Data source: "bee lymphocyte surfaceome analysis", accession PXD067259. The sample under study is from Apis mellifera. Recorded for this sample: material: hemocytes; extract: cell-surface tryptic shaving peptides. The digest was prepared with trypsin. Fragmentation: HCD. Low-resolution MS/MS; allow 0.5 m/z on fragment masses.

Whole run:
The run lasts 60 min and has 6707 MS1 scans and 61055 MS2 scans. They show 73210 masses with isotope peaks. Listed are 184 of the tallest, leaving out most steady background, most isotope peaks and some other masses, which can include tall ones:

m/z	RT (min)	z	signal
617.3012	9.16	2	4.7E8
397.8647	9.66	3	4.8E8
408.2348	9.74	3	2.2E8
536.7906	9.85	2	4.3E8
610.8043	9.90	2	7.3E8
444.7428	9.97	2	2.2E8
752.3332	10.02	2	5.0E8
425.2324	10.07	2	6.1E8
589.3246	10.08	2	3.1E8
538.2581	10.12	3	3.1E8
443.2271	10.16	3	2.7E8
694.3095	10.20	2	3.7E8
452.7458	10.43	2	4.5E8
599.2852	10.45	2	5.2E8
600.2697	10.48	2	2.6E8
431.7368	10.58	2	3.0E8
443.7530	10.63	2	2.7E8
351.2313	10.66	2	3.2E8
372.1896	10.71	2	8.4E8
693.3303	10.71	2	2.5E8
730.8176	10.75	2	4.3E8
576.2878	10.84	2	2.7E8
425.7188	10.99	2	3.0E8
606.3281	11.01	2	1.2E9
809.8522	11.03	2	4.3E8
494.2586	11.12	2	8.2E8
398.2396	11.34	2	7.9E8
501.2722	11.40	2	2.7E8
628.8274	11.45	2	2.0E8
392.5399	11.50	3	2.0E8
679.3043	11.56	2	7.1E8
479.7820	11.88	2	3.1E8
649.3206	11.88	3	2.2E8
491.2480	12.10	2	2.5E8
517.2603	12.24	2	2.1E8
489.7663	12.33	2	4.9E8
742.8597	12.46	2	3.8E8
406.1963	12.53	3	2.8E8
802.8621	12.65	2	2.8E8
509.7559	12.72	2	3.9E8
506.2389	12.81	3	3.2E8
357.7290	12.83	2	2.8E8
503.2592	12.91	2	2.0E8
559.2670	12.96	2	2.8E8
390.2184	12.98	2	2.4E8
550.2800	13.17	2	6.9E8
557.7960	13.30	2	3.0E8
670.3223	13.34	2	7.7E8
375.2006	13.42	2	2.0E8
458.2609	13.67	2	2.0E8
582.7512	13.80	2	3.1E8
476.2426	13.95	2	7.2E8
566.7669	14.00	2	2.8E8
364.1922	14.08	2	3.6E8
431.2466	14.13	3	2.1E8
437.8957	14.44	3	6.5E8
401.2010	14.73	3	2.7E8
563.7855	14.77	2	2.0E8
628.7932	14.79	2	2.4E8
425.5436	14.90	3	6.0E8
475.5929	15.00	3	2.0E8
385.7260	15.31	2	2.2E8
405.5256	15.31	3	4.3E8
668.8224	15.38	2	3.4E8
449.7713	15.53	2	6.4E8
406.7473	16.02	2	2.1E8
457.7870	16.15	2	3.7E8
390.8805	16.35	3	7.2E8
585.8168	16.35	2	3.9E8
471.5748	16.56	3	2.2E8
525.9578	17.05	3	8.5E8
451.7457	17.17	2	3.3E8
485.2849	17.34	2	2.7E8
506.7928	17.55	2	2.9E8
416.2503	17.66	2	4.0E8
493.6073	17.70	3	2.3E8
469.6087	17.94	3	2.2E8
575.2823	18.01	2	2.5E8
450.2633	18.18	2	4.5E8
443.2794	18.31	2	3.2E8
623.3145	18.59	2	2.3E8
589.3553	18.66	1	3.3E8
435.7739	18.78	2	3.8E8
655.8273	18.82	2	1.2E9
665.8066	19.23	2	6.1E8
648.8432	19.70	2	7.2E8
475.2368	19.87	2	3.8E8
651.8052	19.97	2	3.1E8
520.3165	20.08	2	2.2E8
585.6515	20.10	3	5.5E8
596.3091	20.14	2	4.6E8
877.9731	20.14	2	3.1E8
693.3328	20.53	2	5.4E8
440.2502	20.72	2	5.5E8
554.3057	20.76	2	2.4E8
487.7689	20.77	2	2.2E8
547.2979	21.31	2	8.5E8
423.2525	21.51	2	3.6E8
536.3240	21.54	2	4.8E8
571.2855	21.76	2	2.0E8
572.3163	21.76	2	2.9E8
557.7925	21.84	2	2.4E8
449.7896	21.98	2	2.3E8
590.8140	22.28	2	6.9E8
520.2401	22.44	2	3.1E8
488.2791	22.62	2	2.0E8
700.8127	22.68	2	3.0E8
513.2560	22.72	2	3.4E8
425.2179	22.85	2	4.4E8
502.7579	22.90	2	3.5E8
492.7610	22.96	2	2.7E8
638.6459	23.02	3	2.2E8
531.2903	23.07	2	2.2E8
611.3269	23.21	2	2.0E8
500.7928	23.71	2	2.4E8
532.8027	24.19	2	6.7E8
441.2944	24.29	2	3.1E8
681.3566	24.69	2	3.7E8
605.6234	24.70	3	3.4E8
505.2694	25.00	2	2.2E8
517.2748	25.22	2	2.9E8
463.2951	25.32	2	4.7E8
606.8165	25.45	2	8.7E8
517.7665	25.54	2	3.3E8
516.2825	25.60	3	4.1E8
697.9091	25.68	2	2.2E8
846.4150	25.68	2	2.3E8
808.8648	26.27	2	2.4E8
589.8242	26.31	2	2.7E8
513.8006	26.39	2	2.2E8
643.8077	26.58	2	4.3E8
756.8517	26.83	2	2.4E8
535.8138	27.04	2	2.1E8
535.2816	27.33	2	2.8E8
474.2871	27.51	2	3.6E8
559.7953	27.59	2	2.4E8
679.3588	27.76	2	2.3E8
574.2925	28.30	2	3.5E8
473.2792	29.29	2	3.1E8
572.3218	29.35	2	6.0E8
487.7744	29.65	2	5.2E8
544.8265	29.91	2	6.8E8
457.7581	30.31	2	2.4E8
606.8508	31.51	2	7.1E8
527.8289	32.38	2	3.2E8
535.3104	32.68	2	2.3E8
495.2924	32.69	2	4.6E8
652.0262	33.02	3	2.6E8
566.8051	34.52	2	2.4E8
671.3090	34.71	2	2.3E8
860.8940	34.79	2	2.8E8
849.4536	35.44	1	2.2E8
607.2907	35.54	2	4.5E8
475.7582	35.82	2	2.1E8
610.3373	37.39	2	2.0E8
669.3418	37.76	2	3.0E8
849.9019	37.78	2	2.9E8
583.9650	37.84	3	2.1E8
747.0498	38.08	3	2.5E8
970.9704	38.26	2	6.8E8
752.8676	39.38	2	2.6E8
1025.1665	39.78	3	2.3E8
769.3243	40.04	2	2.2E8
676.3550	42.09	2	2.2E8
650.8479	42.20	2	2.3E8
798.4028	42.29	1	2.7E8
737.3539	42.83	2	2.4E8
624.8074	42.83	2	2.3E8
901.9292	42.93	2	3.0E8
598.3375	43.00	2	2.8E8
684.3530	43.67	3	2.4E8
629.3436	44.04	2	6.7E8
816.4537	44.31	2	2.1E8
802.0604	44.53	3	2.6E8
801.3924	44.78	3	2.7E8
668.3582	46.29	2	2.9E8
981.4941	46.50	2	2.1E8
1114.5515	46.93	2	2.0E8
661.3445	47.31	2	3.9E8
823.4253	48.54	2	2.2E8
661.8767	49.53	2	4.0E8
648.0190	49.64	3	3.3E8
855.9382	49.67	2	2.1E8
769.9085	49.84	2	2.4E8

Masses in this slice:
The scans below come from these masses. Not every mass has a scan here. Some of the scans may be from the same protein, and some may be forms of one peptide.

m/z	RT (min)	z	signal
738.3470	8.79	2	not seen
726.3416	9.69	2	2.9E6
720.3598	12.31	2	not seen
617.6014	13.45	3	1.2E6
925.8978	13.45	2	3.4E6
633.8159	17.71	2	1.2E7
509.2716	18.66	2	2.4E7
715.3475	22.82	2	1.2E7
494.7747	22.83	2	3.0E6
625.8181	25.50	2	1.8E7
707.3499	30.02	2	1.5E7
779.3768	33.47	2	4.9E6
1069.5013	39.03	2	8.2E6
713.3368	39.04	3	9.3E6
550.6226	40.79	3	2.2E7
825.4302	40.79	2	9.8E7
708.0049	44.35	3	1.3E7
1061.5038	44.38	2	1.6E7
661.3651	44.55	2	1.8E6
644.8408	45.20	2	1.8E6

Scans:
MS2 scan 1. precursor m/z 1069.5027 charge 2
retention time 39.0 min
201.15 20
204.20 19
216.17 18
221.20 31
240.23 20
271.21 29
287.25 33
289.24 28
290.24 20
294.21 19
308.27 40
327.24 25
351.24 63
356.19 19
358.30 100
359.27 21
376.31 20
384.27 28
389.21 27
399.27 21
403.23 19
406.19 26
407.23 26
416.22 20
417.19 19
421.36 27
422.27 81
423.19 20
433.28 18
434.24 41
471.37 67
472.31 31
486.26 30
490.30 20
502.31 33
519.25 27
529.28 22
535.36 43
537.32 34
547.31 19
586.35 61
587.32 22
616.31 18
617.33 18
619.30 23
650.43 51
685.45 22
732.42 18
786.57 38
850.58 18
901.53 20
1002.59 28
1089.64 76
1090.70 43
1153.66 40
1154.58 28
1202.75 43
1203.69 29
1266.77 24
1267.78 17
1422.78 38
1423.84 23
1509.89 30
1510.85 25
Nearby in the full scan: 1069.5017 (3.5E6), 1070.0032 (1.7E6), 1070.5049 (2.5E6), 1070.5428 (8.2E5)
Ion assignments:
- y2+, 294.21
- y3+, 351.24
- y4+, 422.27
- y5+, 535.36
- y6+, 650.43
- y8+, 850.58
- y11+, 1153.66
- y12+, 1266.77
- b2+, 221.20
- b3+, 308.27
- y7-NH3+, 732.42
- b2-NH3+, 204.20
- b5-H2O+, 434.24
- b6-H2O+, 547.31
- a6+, 537.32
- y4+ iso1, 423.19
- y11+ iso1, 1154.58
- y12+ iso1, 1267.78
ID: YGSGSLSGYLSTDTVDIAGM[Oxidation]K
How sure: secure
Competing matches: n/a
From: Lysosomal aspartic protease (409341, A0A7M7R743)

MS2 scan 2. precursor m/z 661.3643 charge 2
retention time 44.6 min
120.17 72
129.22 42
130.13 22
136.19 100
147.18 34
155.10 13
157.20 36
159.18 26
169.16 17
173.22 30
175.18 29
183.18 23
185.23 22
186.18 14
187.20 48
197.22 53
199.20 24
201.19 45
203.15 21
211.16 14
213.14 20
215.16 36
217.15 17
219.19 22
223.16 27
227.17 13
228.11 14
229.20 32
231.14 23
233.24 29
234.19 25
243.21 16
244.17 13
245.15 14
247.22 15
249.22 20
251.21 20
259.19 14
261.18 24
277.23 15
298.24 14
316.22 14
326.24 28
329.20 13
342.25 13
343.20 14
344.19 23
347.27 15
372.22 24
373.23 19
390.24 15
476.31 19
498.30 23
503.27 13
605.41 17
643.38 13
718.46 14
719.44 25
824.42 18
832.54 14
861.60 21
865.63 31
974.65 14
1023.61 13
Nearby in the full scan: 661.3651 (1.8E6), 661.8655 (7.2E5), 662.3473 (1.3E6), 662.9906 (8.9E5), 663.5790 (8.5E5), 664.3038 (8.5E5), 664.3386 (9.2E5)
Ion assignments:
- y1+, 147.18
- y2+, 234.19
- y3+, 347.27
- y4+, 476.31
- y5+, 605.41
- y6+, 718.46
- y7+, 865.63
- b2+, 215.16
- b3+, 344.19
- y1-H2O+, 129.22
- y2-NH3+, 217.15
- b2-H2O+, 197.22
- b3-H2O+, 326.24
- a2+, 187.20
- a3+, 316.22
- imm(F), 120.17
ID: ITEIFLEELSK
How sure: secure
Competing matches: n/a
From: Ribosomal RNA processing protein 1 homolog (412480, A0A7M7R692)

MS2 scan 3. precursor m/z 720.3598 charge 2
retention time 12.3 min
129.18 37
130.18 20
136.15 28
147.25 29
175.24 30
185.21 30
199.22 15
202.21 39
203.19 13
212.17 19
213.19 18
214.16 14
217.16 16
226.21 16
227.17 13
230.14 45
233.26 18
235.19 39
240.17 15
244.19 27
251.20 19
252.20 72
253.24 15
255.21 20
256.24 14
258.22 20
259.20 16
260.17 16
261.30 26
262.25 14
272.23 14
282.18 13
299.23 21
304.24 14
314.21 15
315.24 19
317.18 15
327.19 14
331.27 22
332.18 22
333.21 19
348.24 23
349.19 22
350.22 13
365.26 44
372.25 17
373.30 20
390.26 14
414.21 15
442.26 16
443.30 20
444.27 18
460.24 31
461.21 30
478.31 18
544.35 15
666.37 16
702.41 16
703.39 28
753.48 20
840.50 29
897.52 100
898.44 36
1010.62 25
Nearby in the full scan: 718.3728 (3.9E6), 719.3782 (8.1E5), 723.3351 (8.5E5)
Ion assignments:
- y1+, 147.25
- y2+, 261.30
- y3+, 390.26
- b2+, 252.20
- b3+, 365.26
- b4+, 478.31
- y1-H2O+, 129.18
- y2-NH3+, 244.19
- y3-H2O+, 372.25
- y3-NH3+, 373.30
- b2-NH3+, 235.19
- b3-NH3+, 348.24
- b4-H2O+, 460.24
- b6-H2O+ or y6-H2O+, 702.41
- b6-NH3+ or y6-NH3+, 703.39
ID: NHLLIENTDENK
How sure: secure
Competing matches: n/a
From: Ribosomal RNA processing protein 1 homolog (412480, A0A7M7R692)

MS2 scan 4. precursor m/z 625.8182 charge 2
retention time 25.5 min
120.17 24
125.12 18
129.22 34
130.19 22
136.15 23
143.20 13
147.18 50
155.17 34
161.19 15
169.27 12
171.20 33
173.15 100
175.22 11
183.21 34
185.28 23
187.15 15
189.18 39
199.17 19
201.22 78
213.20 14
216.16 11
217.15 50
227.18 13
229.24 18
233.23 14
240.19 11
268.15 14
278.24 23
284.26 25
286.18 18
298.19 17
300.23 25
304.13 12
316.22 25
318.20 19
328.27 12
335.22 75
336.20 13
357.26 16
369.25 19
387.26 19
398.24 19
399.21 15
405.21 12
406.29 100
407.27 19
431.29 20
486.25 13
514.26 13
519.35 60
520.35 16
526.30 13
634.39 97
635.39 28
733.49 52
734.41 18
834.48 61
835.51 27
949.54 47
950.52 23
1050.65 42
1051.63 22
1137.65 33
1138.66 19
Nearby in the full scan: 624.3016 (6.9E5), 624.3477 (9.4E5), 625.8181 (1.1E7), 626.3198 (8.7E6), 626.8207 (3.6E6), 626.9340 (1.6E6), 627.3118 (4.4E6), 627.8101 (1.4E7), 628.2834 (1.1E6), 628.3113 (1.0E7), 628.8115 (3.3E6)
Ion assignments:
- y1+, 147.18
- y2+, 278.24
- y3+, 335.22
- y4+, 406.29
- y5+, 519.35
- y6+, 634.39
- y7+, 733.49
- y8+, 834.48
- y9+, 949.54
- y10+, 1050.65
- y11+, 1137.65
- b2+, 201.22
- y1-H2O+, 129.22
- b2-H2O+, 183.21
- b3-H2O+, 284.26
- a2+, 173.15
- y4+ iso1, 407.27
- y5+ iso1, 520.35
- y6+ iso1, 635.39
- y7+ iso1, 734.41
- y8+ iso1, 835.51
- y9+ iso1, 950.52
- y10+ iso1, 1051.63
- y11+ iso1, 1138.66
ID: LSTDTVDIAGMK
How sure: secure
Competing matches: n/a
From: Lysosomal aspartic protease (409341, A0A7M7R743)

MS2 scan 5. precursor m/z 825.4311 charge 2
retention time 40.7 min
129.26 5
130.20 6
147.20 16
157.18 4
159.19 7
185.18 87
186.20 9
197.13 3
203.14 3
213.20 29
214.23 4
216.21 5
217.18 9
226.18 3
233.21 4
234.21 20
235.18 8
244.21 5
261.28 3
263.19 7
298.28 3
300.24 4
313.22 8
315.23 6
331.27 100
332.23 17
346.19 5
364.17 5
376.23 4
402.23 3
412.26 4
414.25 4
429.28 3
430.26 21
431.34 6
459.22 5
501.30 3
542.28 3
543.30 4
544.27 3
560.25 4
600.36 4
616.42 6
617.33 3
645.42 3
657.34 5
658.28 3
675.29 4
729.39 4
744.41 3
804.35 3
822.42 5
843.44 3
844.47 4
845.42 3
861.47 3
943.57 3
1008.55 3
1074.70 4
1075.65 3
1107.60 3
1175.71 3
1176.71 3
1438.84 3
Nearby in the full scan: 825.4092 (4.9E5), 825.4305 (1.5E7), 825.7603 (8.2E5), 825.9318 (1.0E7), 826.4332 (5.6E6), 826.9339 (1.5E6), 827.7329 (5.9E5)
Ion assignments:
- y1+, 147.20
- y2+, 234.21
- y3+, 331.27
- y4+, 430.26
- y5+, 616.42
- y6+, 729.39
- y7+, 843.44
- y10+, 1074.70
- y11+, 1175.71
- b2+, 213.20
- y1-H2O+, 129.26
- y1-NH3+, 130.20
- y2-H2O+, 216.21
- y2-NH3+, 217.18
- y3-H2O+, 313.22
- y4-H2O+, 412.26
- a2+, 185.18
- imm(W), 159.19
- y4+ iso1, 431.34
- y5+ iso1, 617.33
- y10+ iso1, 1075.65
- y11+ iso1, 1176.71
ID: VIFDTGSSNLWVPSK
How sure: secure
Competing matches: n/a
From: Lysosomal aspartic protease (409341, A0A7M7R743)

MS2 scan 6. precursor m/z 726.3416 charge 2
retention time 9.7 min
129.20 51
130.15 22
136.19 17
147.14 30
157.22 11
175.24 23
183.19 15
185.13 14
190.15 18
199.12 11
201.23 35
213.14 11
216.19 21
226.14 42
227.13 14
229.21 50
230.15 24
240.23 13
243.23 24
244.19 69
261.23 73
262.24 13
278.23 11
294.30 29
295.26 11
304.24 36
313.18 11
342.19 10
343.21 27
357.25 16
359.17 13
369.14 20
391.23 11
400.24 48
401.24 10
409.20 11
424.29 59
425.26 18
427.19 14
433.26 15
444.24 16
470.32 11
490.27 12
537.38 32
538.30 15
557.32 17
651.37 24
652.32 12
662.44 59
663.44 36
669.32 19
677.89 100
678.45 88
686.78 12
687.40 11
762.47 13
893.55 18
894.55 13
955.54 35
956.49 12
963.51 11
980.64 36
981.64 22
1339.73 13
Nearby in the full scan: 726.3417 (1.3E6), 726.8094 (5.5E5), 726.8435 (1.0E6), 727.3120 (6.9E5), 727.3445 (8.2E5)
Ion assignments:
- y1+, 147.14
- y2+, 261.23
- y3+, 424.29
- y4+, 537.38
- y5+, 651.37
- y7+, 893.55
- y8+, 980.64
- b2+, 229.21
- b3+, 343.21
- y1-H2O+, 129.20
- y2-H2O+, 243.23
- y2-NH3+, 244.19
- y6-NH3+, 762.47
- y8-NH3+, 963.51
- a2+, 201.23
- a4+, 444.24
- imm(Y), 136.19
- y3+ iso1, 425.26
- y4+ iso1, 538.30
- y5+ iso1, 652.32
- y7+ iso1, 894.55
- y8+ iso1, 981.64
ID: IDNESNQNLYNK
How sure: secure
Competing matches: n/a
From: Serine/threonine-protein phosphatase PGAM5, mitochondrial (412666, A0A7M7GAN8)

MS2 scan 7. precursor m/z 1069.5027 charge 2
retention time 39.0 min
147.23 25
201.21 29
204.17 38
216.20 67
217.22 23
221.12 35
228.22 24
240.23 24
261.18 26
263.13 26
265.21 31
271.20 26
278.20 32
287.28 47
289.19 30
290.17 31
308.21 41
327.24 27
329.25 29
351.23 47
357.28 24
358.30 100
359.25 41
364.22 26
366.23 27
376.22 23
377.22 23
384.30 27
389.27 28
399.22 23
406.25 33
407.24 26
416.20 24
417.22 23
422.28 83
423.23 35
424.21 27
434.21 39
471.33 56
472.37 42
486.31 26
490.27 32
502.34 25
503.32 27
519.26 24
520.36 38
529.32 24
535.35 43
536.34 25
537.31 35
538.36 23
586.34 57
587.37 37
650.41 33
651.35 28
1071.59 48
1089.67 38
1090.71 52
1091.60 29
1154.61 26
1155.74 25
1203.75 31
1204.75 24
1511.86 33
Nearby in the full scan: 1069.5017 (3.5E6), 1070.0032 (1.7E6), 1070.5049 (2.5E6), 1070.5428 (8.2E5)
The same precursor as scan 1 and at about the same time. The peaks in common include that scan's b2+, b3+, y3+, y4+, y5+ and y6+.
Ion assignments:
- y1+, 147.23
- y3+, 351.23
- y4+, 422.28
- y5+, 535.35
- y6+, 650.41
- b2+, 221.12
- b3+, 308.21
- b3-H2O+, 290.17
- b5-H2O+, 434.21
- a6+, 537.31
ID: YGSGSLSGYLSTDTVDIAGM[Oxidation]K
How sure: probable
Competing matches: n/a
From: Lysosomal aspartic protease (409341, A0A7M7R743)

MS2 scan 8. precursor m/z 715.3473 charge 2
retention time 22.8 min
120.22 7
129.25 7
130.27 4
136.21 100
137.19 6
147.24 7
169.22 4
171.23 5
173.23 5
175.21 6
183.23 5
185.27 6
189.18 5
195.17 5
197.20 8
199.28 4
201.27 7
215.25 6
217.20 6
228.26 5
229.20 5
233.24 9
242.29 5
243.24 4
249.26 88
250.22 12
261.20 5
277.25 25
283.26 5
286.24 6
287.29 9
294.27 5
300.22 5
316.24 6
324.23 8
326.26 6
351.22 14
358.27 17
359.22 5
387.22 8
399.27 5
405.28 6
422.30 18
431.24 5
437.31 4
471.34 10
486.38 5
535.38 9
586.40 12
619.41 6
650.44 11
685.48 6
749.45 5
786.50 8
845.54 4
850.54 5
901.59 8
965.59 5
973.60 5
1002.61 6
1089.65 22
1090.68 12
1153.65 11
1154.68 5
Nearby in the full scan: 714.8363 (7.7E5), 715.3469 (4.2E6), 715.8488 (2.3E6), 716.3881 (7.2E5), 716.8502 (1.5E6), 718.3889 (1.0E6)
Compared with scan 1, this peptide measures about 708.31 Da lighter. Shared peaks include scan 1's y2+, y3+, y4+, y5+, y6+, y8+ and y11+.
Ion assignments:
- y1+, 147.24
- y2+, 294.27
- y3+, 351.22
- y4+, 422.30
- y5+, 535.38
- y6+, 650.44
- y7+, 749.45
- y8+, 850.54
- y9+, 965.59
- y11+, 1153.65
- b2+, 277.25
- y1-H2O+, 129.25
- y4-NH3+, 405.28
- a2+, 249.26
- a4+, 437.31
- y11+ iso1, 1154.68
ID: YLSTDTVDIAGM[Oxidation]K
How sure: secure
Competing matches: n/a
From: Lysosomal aspartic protease (409341, A0A7M7R743)

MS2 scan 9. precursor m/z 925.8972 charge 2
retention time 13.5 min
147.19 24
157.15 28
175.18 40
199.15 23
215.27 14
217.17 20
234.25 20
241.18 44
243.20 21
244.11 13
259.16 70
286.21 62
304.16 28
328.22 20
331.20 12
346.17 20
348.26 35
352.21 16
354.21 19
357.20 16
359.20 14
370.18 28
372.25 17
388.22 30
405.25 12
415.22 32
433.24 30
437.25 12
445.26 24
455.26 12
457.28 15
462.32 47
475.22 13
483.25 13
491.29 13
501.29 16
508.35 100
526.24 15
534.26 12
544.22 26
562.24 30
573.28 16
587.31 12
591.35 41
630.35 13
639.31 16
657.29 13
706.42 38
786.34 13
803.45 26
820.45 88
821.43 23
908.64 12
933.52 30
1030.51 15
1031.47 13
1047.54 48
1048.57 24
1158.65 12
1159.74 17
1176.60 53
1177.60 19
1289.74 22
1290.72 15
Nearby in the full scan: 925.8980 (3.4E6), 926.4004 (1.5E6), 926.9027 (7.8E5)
Ion assignments:
- y2+, 234.25
- y3+, 348.26
- y4+, 462.32
- y5+, 591.35
- y6+, 706.42
- y7+, 820.45
- y8+, 933.52
- y9+, 1047.54
- y10+, 1176.60
- y11+, 1289.74
- b2+, 175.18
- b3+, 304.16
- b4+, 433.24
- b5+, 562.24
- y2-NH3+, 217.17
- y3-NH3+, 331.20
- y4-NH3+, 445.26
- y7-NH3+, 803.45
- y9-NH3+, 1030.51
- b2-H2O+, 157.15
- b3-H2O+, 286.21
- b4-H2O+, 415.22
- b5-H2O+, 544.22
- b6-H2O+, 657.29
- b7-H2O+, 786.34
- a4+, 405.25
- a5+, 534.26
- y1+ or a2+, 147.19
- y7+ iso1, 821.43
- y9+ iso1, 1048.57
- y10+ iso1, 1177.60
- y11+ iso1, 1290.72
ID: SSEEELENINDENNSK
How sure: secure
Competing matches: n/a
From: Ribosomal RNA processing protein 1 homolog (412480, A0A7M7R692)

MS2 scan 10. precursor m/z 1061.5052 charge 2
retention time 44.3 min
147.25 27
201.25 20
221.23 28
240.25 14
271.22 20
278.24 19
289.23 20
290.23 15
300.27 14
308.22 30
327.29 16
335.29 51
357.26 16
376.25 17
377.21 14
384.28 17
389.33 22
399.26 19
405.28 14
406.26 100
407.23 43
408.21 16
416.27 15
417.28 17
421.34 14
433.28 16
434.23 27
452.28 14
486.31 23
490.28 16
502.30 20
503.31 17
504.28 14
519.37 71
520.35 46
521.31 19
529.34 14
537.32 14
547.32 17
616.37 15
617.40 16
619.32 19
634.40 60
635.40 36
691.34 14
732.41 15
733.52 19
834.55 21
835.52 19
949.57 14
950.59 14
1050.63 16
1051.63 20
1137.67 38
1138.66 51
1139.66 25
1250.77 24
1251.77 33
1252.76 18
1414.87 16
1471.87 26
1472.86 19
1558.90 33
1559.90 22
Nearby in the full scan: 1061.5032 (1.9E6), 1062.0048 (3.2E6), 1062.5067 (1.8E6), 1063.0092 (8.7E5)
Against scan 1, this peptide measures about 15.99 Da lighter. Shared peaks include that scan's b2+ and b3+. Moved by the same mass: scan 1's y2+ to 278.24, y3+ to 335.29, y4+ to 406.26, y5+ to 519.37, y6+ to 634.40.
Ion assignments:
- y1+, 147.25
- y2+, 278.24
- y3+, 335.29
- y4+, 406.26
- y5+, 519.37
- y6+, 634.40
- y7+, 733.52
- y8+, 834.55
- y9+, 949.57
- y10+, 1050.63
- y11+, 1137.67
- y12+, 1250.77
- b2+, 221.23
- b3+, 308.22
- b5+, 452.28
- y4-NH3+, 389.33
- y5-NH3+, 502.30
- y6-H2O+, 616.37
- y6-NH3+, 617.40
- b5-H2O+, 434.23
- b6-H2O+, 547.32
- b8-H2O+, 691.34
- a6+, 537.32
ID: YGSGSLSGYLSTDTVDIAGMK
How sure: secure
Competing matches: n/a
From: Lysosomal aspartic protease (409341, A0A7M7R743)

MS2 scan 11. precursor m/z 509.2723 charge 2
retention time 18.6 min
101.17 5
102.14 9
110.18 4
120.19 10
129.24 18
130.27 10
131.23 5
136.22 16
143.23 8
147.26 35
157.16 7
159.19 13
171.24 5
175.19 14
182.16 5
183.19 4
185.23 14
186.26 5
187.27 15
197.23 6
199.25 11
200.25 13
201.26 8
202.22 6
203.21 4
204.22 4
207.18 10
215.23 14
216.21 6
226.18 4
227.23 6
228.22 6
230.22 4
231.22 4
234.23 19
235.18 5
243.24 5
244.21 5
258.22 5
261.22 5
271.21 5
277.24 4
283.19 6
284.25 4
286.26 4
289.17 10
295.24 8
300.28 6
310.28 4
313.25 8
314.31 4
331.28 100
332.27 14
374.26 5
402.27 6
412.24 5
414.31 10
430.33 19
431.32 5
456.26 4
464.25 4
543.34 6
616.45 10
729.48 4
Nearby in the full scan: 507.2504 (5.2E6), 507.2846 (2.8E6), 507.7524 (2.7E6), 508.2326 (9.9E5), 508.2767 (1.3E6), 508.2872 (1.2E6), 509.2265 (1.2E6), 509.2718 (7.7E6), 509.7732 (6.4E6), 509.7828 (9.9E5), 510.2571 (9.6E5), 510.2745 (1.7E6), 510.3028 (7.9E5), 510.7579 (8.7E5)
Relative to scan 5, this peptide measures about 632.32 Da lighter. Recurring here: that scan's y1+, y2+, y3+, y4+, y5+ and y6+.
Ion assignments:
- y1+, 147.26
- y2+, 234.23
- y3+, 331.28
- y4+, 430.33
- y5+, 616.45
- y6+, 729.48
- b2+, 175.19
- b3+, 289.17
- b4+, 402.27
- y1-H2O+, 129.24
- y3-H2O+, 313.25
- y4-H2O+, 412.24
- b2-H2O+, 157.16
- b3-H2O+, 271.21
- a3+, 261.22
- a4+, 374.26
- imm(W), 159.19
- y4+ iso1, 431.32
ID: SSNLWVPSK
How sure: secure
Competing matches: n/a
From: Lysosomal aspartic protease (409341, A0A7M7R743)

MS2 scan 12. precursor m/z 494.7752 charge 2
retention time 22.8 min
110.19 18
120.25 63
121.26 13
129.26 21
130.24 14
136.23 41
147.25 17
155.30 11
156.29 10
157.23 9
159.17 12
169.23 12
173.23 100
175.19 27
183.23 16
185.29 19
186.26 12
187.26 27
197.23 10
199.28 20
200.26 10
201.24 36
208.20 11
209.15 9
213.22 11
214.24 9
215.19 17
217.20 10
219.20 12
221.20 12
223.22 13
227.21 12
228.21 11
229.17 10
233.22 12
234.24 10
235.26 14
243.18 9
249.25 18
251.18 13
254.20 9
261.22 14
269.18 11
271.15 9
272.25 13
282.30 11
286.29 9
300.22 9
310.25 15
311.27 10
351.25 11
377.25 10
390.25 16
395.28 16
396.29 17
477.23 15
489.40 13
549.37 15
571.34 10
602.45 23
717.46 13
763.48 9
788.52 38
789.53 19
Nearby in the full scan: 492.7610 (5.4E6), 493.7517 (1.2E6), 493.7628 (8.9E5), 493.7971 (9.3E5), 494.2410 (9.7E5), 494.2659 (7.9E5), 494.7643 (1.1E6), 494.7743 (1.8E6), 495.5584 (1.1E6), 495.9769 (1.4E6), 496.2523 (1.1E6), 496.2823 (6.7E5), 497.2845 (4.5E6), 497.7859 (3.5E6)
Ion assignments:
- y1+, 175.19
- y3+, 390.25
- y4+, 489.40
- y5+, 602.45
- y6+, 717.46
- y7+, 788.52
- b2+, 201.24
- b3+, 272.25
- b2-H2O+, 183.23
- b3-H2O+, 254.20
- a2+, 173.23
- y7+ iso1, 789.53
ID: SIADLVSQR
How sure: probable
Competing matches: n/a
From: Syntaxin-8 (LOC552098, A0A7M7RBE8)

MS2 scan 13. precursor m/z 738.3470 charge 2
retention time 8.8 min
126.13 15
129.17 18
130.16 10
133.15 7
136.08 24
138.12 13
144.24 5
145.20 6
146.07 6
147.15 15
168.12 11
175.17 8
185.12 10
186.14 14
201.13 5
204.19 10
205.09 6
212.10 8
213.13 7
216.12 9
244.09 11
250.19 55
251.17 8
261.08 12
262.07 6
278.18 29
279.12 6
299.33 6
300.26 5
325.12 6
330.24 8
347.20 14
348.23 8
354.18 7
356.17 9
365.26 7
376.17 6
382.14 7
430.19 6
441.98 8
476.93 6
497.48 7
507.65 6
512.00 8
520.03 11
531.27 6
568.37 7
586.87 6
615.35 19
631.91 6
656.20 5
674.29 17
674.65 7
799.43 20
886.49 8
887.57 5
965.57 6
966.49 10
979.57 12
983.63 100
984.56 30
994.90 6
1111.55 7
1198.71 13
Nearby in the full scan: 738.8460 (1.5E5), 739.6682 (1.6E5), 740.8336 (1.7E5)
Ion assignments:
- y1+, 175.17
- y5+, 615.35
- y7+, 799.43
- y8+, 886.49
- y9+, 983.63
- y10+, 1111.55
- y11+, 1198.71
- b2+, 278.18
- b3+, 365.26
- y9-H2O+, 965.57
- y9-NH3+, 966.49
- b2-NH3+, 261.08
- b3-H2O+, 347.20
- a2+, 250.19
- imm(Y), 136.08
- y8+ iso1, 887.57
- y9+ iso1, 984.56
ID: NYSQPSPSPQQSR
How sure: secure
Competing matches: n/a
From: Mucin-5AC (LOC107963990, A0A7M7ML05)

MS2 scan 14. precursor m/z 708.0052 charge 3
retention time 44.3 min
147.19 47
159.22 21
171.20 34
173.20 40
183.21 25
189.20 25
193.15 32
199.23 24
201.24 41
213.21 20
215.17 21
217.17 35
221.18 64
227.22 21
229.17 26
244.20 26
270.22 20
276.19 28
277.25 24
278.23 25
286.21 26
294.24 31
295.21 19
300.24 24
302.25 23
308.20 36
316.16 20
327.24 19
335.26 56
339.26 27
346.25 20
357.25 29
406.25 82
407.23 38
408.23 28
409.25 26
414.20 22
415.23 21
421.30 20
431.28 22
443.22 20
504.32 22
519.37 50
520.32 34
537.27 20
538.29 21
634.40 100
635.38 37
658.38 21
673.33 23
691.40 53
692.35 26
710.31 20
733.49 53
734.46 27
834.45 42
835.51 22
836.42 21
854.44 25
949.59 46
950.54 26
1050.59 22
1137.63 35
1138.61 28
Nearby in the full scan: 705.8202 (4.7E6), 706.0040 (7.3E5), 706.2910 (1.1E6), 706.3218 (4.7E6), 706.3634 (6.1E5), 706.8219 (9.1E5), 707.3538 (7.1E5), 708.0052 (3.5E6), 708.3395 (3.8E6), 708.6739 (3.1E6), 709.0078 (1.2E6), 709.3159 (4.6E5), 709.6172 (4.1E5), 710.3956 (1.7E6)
The same neutral mass as scan 10, at another charge and at about the same time. Shared peaks include scan 10's y4+, y5+, y6+, y7+, y8+, y9+, y10+ and y11+.
Ion assignments:
- y1+, 147.19
- y2+, 278.23
- y3+, 335.26
- y4+, 406.25
- y5+, 519.37
- y6+, 634.40
- y7+, 733.49
- y8+, 834.45
- y9+, 949.59
- y10+, 1050.59
- y11+, 1137.63
- b2+, 221.18
- b3+, 308.20
- b8-H2O+, 691.40
- b9-H2O+, 854.44
- a2+, 193.15
- y6+ iso1, 635.38
- b8-H2O+ iso1, 692.35
- y7+ iso1, 734.46
- y8+ iso1, 835.51
- y9+ iso1, 950.54
- y11+ iso1, 1138.61
ID: YGSGSLSGYLSTDTVDIAGMK
How sure: secure
Competing matches: n/a
From: Lysosomal aspartic protease (409341, A0A7M7R743)

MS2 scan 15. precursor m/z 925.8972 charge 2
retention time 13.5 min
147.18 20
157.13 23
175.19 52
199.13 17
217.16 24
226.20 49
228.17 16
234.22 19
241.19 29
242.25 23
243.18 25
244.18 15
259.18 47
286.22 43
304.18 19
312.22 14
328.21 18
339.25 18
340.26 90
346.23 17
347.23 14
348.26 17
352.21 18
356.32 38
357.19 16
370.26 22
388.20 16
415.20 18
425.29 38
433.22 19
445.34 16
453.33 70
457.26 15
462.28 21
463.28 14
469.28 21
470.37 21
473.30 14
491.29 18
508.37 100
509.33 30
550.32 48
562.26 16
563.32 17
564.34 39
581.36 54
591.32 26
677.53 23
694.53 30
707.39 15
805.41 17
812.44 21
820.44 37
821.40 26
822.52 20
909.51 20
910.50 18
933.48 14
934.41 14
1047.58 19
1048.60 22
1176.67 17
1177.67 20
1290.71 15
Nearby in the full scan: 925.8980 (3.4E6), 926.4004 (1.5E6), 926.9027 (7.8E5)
The same precursor as scan 9 and at about the same time. The peaks in common include scan 9's y2+, y3+, y4+, y5+, y7+, y8+, y9+ and y10+.
Ion assignments:
- y2+, 234.22
- y3+, 348.26
- y4+, 462.28
- y5+, 591.32
- y7+, 820.44
- y8+, 933.48
- y9+, 1047.58
- y10+, 1176.67
- b2+, 175.19
- b3+, 304.18
- b4+, 433.22
- b5+, 562.26
- y2-NH3+, 217.16
- y4-NH3+, 445.34
- b2-H2O+, 157.13
- b3-H2O+, 286.22
- b4-H2O+, 415.20
- y1+ or a2+, 147.18
ID: SSEEELENINDENNSK
How sure: secure
Competing matches: n/a
From: Ribosomal RNA processing protein 1 homolog (412480, A0A7M7R692)

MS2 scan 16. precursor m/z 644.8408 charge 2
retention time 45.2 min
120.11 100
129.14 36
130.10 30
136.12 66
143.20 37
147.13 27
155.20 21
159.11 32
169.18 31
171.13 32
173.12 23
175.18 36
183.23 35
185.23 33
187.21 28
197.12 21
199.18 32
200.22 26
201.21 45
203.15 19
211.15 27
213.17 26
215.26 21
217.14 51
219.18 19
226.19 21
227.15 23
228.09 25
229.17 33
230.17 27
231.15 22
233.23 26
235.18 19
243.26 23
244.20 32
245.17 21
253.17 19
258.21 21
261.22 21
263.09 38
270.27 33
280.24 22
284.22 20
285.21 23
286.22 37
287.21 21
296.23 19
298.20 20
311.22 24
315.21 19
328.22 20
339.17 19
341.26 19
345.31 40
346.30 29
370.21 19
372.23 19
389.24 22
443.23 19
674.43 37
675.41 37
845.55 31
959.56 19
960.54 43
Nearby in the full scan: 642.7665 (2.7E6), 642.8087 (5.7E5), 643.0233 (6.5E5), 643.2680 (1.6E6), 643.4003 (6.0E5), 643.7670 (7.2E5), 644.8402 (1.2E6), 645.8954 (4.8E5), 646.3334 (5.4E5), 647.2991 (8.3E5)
Ion assignments:
- y1+, 175.18
- y3+, 345.31
- y6+, 674.43
- y9+, 959.56
- b2+, 217.14
- y2-NH3+, 215.26
- y3-NH3+, 328.22
- y4-NH3+, 443.23
- b2-H2O+, 199.18
ID: TDIDGILTDLGR
How sure: probable
Competing matches: n/a
From: Serine/threonine-protein phosphatase PGAM5, mitochondrial (412666, A0A7M7GAN8)

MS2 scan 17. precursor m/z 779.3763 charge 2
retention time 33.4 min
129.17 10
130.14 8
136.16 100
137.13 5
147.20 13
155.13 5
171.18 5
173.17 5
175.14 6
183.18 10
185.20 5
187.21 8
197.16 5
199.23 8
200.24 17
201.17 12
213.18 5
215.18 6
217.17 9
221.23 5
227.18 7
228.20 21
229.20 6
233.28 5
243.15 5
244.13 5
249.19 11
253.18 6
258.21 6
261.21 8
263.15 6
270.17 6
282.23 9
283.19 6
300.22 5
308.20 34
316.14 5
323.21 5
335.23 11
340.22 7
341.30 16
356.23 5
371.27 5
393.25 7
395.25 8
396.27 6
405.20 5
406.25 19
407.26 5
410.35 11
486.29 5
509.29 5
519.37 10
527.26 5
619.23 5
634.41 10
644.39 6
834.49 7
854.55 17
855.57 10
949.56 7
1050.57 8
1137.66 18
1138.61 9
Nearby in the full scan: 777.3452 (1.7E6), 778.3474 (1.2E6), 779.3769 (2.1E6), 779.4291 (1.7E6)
Relative to scan 4, this peptide measures about 307.12 Da heavier. The peaks in common include scan 4's y3+, y4+, y5+, y6+, y8+, y9+, y10+ and y11+.
Ion assignments:
- y1+, 147.20
- y3+, 335.23
- y4+, 406.25
- y5+, 519.37
- y6+, 634.41
- y8+, 834.49
- y9+, 949.56
- y10+, 1050.57
- y11+, 1137.66
- b3+, 308.20
- y1-H2O+, 129.17
- y2-NH3+, 261.21
- a4+, 393.25
- imm(Y), 136.16
- y4+ iso1, 407.26
- y11+ iso1, 1138.61
ID: SGYLSTDTVDIAGMK
How sure: secure
Competing matches: n/a
From: Lysosomal aspartic protease (409341, A0A7M7R743)

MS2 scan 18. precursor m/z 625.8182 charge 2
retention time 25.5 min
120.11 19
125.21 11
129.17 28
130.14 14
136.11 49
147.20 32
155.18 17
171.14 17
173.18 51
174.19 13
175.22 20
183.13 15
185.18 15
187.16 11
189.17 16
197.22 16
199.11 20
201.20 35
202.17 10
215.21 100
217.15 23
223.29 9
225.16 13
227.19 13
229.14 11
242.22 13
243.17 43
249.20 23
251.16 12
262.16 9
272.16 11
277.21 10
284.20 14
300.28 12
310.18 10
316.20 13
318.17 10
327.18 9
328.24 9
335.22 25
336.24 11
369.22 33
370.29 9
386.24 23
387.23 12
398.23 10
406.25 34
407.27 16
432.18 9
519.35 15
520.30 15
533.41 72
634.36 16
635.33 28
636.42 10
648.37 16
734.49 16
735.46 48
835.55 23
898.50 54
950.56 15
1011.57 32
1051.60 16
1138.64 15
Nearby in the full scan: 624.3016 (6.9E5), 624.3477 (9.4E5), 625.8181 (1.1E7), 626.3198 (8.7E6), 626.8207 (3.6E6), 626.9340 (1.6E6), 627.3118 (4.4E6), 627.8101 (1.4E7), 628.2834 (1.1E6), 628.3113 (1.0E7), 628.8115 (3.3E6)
The same precursor as scan 4 and at about the same time. The peaks in common include that scan's b2+, y1+, y3+, y4+, y5+ and y6+.
Ion assignments:
- y1+, 147.20
- y3+, 335.22
- y4+, 406.25
- y5+, 519.35
- y6+, 634.36
- b2+, 201.20
- y1-H2O+, 129.17
- b2-H2O+, 183.13
- b3-H2O+, 284.20
- b9-H2O+, 898.50
- a2+, 173.18
ID: LSTDTVDIAGMK
How sure: secure
Competing matches: n/a
From: Lysosomal aspartic protease (409341, A0A7M7R743)

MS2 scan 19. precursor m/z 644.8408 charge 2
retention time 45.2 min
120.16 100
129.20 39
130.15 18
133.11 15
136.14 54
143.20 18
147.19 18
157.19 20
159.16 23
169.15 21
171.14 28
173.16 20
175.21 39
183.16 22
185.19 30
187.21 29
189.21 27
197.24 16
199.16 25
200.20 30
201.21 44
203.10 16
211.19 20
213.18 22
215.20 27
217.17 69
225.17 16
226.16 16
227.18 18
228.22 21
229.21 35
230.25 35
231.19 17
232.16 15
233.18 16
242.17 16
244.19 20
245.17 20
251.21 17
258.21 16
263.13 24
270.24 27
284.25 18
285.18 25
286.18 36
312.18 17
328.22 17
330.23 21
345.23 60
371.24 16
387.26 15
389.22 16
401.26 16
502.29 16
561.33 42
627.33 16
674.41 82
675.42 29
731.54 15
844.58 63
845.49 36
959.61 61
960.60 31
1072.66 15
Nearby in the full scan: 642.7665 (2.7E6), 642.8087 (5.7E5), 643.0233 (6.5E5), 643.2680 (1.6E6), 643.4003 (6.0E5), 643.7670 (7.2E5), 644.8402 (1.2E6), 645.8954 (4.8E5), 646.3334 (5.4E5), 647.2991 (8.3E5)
The same precursor as scan 16 and at about the same time. The peaks in common include scan 16's b2+, y1+, y3+, y6+ and y9+.
Ion assignments:
- y1+, 175.21
- y3+, 345.23
- y5+, 561.33
- y6+, 674.41
- y8+, 844.58
- y9+, 959.61
- y10+, 1072.66
- b2+, 217.17
- b3+, 330.23
- b5+, 502.29
- y1-H2O+, 157.19
- y2-NH3+, 215.20
- b2-H2O+, 199.16
- b3-H2O+, 312.18
- a2+, 189.21
- y6+ iso1, 675.42
- y8+ iso1, 845.49
- y9+ iso1, 960.60
ID: TDIDGILTDLGR
How sure: secure
Competing matches: n/a
From: Serine/threonine-protein phosphatase PGAM5, mitochondrial (412666, A0A7M7GAN8)

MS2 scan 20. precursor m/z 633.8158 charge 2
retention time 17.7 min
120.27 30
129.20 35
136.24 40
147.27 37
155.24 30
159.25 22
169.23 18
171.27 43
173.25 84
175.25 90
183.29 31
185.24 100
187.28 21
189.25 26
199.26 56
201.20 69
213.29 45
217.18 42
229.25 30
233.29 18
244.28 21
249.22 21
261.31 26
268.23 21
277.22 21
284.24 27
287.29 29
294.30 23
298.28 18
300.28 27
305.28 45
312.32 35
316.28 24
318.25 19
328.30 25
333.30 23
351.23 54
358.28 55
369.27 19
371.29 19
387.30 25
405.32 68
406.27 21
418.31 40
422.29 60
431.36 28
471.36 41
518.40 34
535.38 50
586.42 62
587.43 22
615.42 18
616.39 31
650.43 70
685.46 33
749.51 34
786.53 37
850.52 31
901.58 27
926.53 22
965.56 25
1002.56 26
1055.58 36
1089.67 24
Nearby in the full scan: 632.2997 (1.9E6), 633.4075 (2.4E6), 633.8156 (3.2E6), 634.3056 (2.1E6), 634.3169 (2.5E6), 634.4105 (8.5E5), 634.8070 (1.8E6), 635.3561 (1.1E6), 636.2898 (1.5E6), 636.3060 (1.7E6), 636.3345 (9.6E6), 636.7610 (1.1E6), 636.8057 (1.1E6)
Against scan 4, this peptide measures about 16.00 Da heavier. Recurring here: that scan's b2+ and y1+. Shifted by that mass: that scan's y2+ to 294.30, y3+ to 351.23, y4+ to 422.29, y5+ to 535.38, y6+ to 650.43.
Ion assignments:
- y1+, 147.27
- y2+, 294.30
- y3+, 351.23
- y4+, 422.29
- y5+, 535.38
- y6+, 650.43
- y7+, 749.51
- y8+, 850.52
- y9+, 965.56
- b2+, 201.20
- b5+, 518.40
- y1-H2O+, 129.20
- y2-NH3+, 277.22
- y3-H2O+, 333.30
- b2-H2O+, 183.29
- b3-H2O+, 284.24
- a2+, 173.25
ID: LSTDTVDIAGM[Oxidation]K
How sure: secure
Competing matches: n/a
From: Lysosomal aspartic protease (409341, A0A7M7R743)

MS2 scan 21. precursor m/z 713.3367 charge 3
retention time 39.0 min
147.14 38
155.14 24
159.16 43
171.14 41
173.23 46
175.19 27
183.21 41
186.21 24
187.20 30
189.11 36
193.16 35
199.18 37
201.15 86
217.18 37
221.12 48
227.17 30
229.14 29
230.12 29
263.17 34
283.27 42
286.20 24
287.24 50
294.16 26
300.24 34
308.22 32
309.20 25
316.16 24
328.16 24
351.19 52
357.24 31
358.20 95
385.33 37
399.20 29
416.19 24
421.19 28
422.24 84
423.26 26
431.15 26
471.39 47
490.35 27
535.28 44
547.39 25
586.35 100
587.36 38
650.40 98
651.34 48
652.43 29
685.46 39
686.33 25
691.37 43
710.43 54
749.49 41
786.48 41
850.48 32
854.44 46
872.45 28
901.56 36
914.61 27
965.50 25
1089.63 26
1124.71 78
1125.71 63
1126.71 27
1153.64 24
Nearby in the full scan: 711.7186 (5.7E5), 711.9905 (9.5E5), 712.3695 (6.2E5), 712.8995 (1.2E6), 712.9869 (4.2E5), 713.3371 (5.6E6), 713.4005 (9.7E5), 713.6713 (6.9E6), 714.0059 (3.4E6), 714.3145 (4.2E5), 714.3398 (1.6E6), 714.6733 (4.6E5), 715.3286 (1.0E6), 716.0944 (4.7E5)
The same neutral mass as scan 1, in a different charge state and at about the same time. The peaks in common include scan 1's b3+, y2+, y3+, y4+, y5+, y6+, y8+ and y11+.
Ion assignments:
- y1+, 147.14
- y2+, 294.16
- y3+, 351.19
- y4+, 422.24
- y5+, 535.28
- y6+, 650.40
- y7+, 749.49
- y8+, 850.48
- y9+, 965.50
- y11+, 1153.64
- b2+, 221.12
- b3+, 308.22
- b9+, 872.45
- b8-H2O+, 691.37
- b9-H2O+, 854.44
- a2+, 193.16
- y4+ iso1, 423.26
- y6+ iso1, 651.34
ID: YGSGSLSGYLSTDTVDIAGM[Oxidation]K
How sure: secure
Competing matches: n/a
From: Lysosomal aspartic protease (409341, A0A7M7R743)

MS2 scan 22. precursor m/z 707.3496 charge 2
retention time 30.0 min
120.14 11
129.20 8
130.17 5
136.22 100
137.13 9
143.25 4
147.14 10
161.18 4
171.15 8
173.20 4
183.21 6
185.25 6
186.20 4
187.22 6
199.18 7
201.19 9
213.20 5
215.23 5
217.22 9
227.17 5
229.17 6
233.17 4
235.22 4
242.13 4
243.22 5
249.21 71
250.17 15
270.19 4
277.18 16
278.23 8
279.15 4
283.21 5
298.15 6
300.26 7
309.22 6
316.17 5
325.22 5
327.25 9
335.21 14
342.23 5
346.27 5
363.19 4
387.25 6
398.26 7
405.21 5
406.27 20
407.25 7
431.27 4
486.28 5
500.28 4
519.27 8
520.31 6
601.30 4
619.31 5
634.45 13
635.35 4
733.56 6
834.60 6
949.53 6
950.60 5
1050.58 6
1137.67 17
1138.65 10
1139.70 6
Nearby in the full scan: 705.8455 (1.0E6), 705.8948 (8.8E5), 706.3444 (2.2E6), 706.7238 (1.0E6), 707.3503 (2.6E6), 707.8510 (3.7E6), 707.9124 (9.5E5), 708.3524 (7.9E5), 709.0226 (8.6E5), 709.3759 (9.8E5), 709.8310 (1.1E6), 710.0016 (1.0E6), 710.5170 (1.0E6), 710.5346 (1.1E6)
Relative to scan 8, the neutral mass is about 16.00 Da lighter. The peaks in common include that scan's b2+ and y1+. Moved by the same mass: scan 8's y2+ to 278.23, y3+ to 335.21, y4+ to 406.27, y5+ to 519.27, y6+ to 634.45.
Ion assignments:
- y1+, 147.14
- y2+, 278.23
- y3+, 335.21
- y4+, 406.27
- y5+, 519.27
- y6+, 634.45
- y7+, 733.56
- y8+, 834.60
- y9+, 949.53
- y10+, 1050.58
- y11+, 1137.67
- b2+, 277.18
- y1-H2O+, 129.20
- b3-H2O+, 346.27
- a2+, 249.21
- y4+ iso1, 407.25
- y6+ iso1, 635.35
- y11+ iso1, 1138.65
ID: YLSTDTVDIAGMK
How sure: secure
Competing matches: n/a
From: Lysosomal aspartic protease (409341, A0A7M7R743)

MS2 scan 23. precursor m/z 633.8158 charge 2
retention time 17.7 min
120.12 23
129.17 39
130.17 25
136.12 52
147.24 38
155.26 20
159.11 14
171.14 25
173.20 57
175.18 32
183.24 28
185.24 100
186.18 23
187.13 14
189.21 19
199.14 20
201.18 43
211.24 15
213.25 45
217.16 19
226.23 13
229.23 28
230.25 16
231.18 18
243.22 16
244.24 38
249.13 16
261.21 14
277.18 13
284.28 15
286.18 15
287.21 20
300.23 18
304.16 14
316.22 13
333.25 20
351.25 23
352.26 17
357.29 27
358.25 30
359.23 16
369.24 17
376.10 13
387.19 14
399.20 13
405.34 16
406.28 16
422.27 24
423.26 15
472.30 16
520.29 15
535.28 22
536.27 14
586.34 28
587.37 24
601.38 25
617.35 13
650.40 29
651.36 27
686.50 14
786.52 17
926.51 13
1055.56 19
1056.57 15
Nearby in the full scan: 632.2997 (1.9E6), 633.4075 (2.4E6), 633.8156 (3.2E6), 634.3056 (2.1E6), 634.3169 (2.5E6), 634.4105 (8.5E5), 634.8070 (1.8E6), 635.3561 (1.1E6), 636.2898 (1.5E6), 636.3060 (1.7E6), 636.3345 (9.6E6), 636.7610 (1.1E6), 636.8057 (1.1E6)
Same precursor as scan 20 and at about the same time. Shared peaks include that scan's b2+, y1+, y3+, y4+, y5+ and y6+.
Ion assignments:
- y1+, 147.24
- y3+, 351.25
- y4+, 422.27
- y5+, 535.28
- y6+, 650.40
- b2+, 201.18
- b6+, 617.35
- y1-H2O+, 129.17
- y2-NH3+, 277.18
- y3-H2O+, 333.25
- b2-H2O+, 183.24
- b3-H2O+, 284.28
- b4-H2O+, 399.20
- a2+, 173.20
ID: LSTDTVDIAGM[Oxidation]K
How sure: secure
Competing matches: n/a
From: Lysosomal aspartic protease (409341, A0A7M7R743)

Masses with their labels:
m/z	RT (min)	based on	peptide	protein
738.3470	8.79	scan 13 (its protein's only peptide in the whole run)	NYSQPSPSPQQSR	Mucin-5AC (A0A7M7ML05) (rests on one peptide)
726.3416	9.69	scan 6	IDNESNQNLYNK	Serine/threonine-protein phosphatase PGAM5, mitochondrial (A0A7M7GAN8)
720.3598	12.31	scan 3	NHLLIENTDENK	Ribosomal RNA processing protein 1 homolog (A0A7M7R692)
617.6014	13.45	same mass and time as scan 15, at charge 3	SSEEELENINDENNSK	Ribosomal RNA processing protein 1 homolog (A0A7M7R692)
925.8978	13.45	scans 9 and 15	SSEEELENINDENNSK	Ribosomal RNA processing protein 1 homolog (A0A7M7R692)
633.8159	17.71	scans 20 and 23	LSTDTVDIAGM[Oxidation]K	Lysosomal aspartic protease (A0A7M7R743)
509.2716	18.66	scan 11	SSNLWVPSK	Lysosomal aspartic protease (A0A7M7R743)
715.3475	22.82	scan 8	YLSTDTVDIAGM[Oxidation]K	Lysosomal aspartic protease (A0A7M7R743)
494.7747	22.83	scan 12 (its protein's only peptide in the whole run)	SIADLVSQR	Syntaxin-8 (A0A7M7RBE8) (rests on one peptide)
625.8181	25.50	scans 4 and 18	LSTDTVDIAGMK	Lysosomal aspartic protease (A0A7M7R743)
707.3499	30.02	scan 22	YLSTDTVDIAGMK	Lysosomal aspartic protease (A0A7M7R743)
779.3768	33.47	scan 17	SGYLSTDTVDIAGMK	Lysosomal aspartic protease (A0A7M7R743)
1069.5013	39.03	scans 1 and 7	YGSGSLSGYLSTDTVDIAGM[Oxidation]K	Lysosomal aspartic protease (A0A7M7R743)
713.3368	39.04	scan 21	YGSGSLSGYLSTDTVDIAGM[Oxidation]K	Lysosomal aspartic protease (A0A7M7R743)
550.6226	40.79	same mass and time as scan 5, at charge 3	VIFDTGSSNLWVPSK	Lysosomal aspartic protease (A0A7M7R743)
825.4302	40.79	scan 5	VIFDTGSSNLWVPSK	Lysosomal aspartic protease (A0A7M7R743)
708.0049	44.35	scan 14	YGSGSLSGYLSTDTVDIAGMK	Lysosomal aspartic protease (A0A7M7R743)
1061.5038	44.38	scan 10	YGSGSLSGYLSTDTVDIAGMK	Lysosomal aspartic protease (A0A7M7R743)
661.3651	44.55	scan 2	ITEIFLEELSK	Ribosomal RNA processing protein 1 homolog (A0A7M7R692)
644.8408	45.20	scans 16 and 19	TDIDGILTDLGR	Serine/threonine-protein phosphatase PGAM5, mitochondrial (A0A7M7GAN8)

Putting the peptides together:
- Scans 1, 4, 5, 7, 8, 10, 11, 14, 17, 18, 20, 21, 22 and 23: 6 peptides of Lysosomal aspartic protease (409341, A0A7M7R743). These scans cover residues 80-94 and 128-148 of its 385 residues.
- Scans 2, 3, 9 and 15: 3 peptides of Ribosomal RNA processing protein 1 homolog (412480, A0A7M7R692). These scans cover residues 195-205, 427-442 and 514-525 of its 695 residues.
- Scans 6, 16 and 19: 2 peptides of Serine/threonine-protein phosphatase PGAM5, mitochondrial (412666, A0A7M7GAN8). These scans cover residues 65-76 and 103-114 of its 275 residues.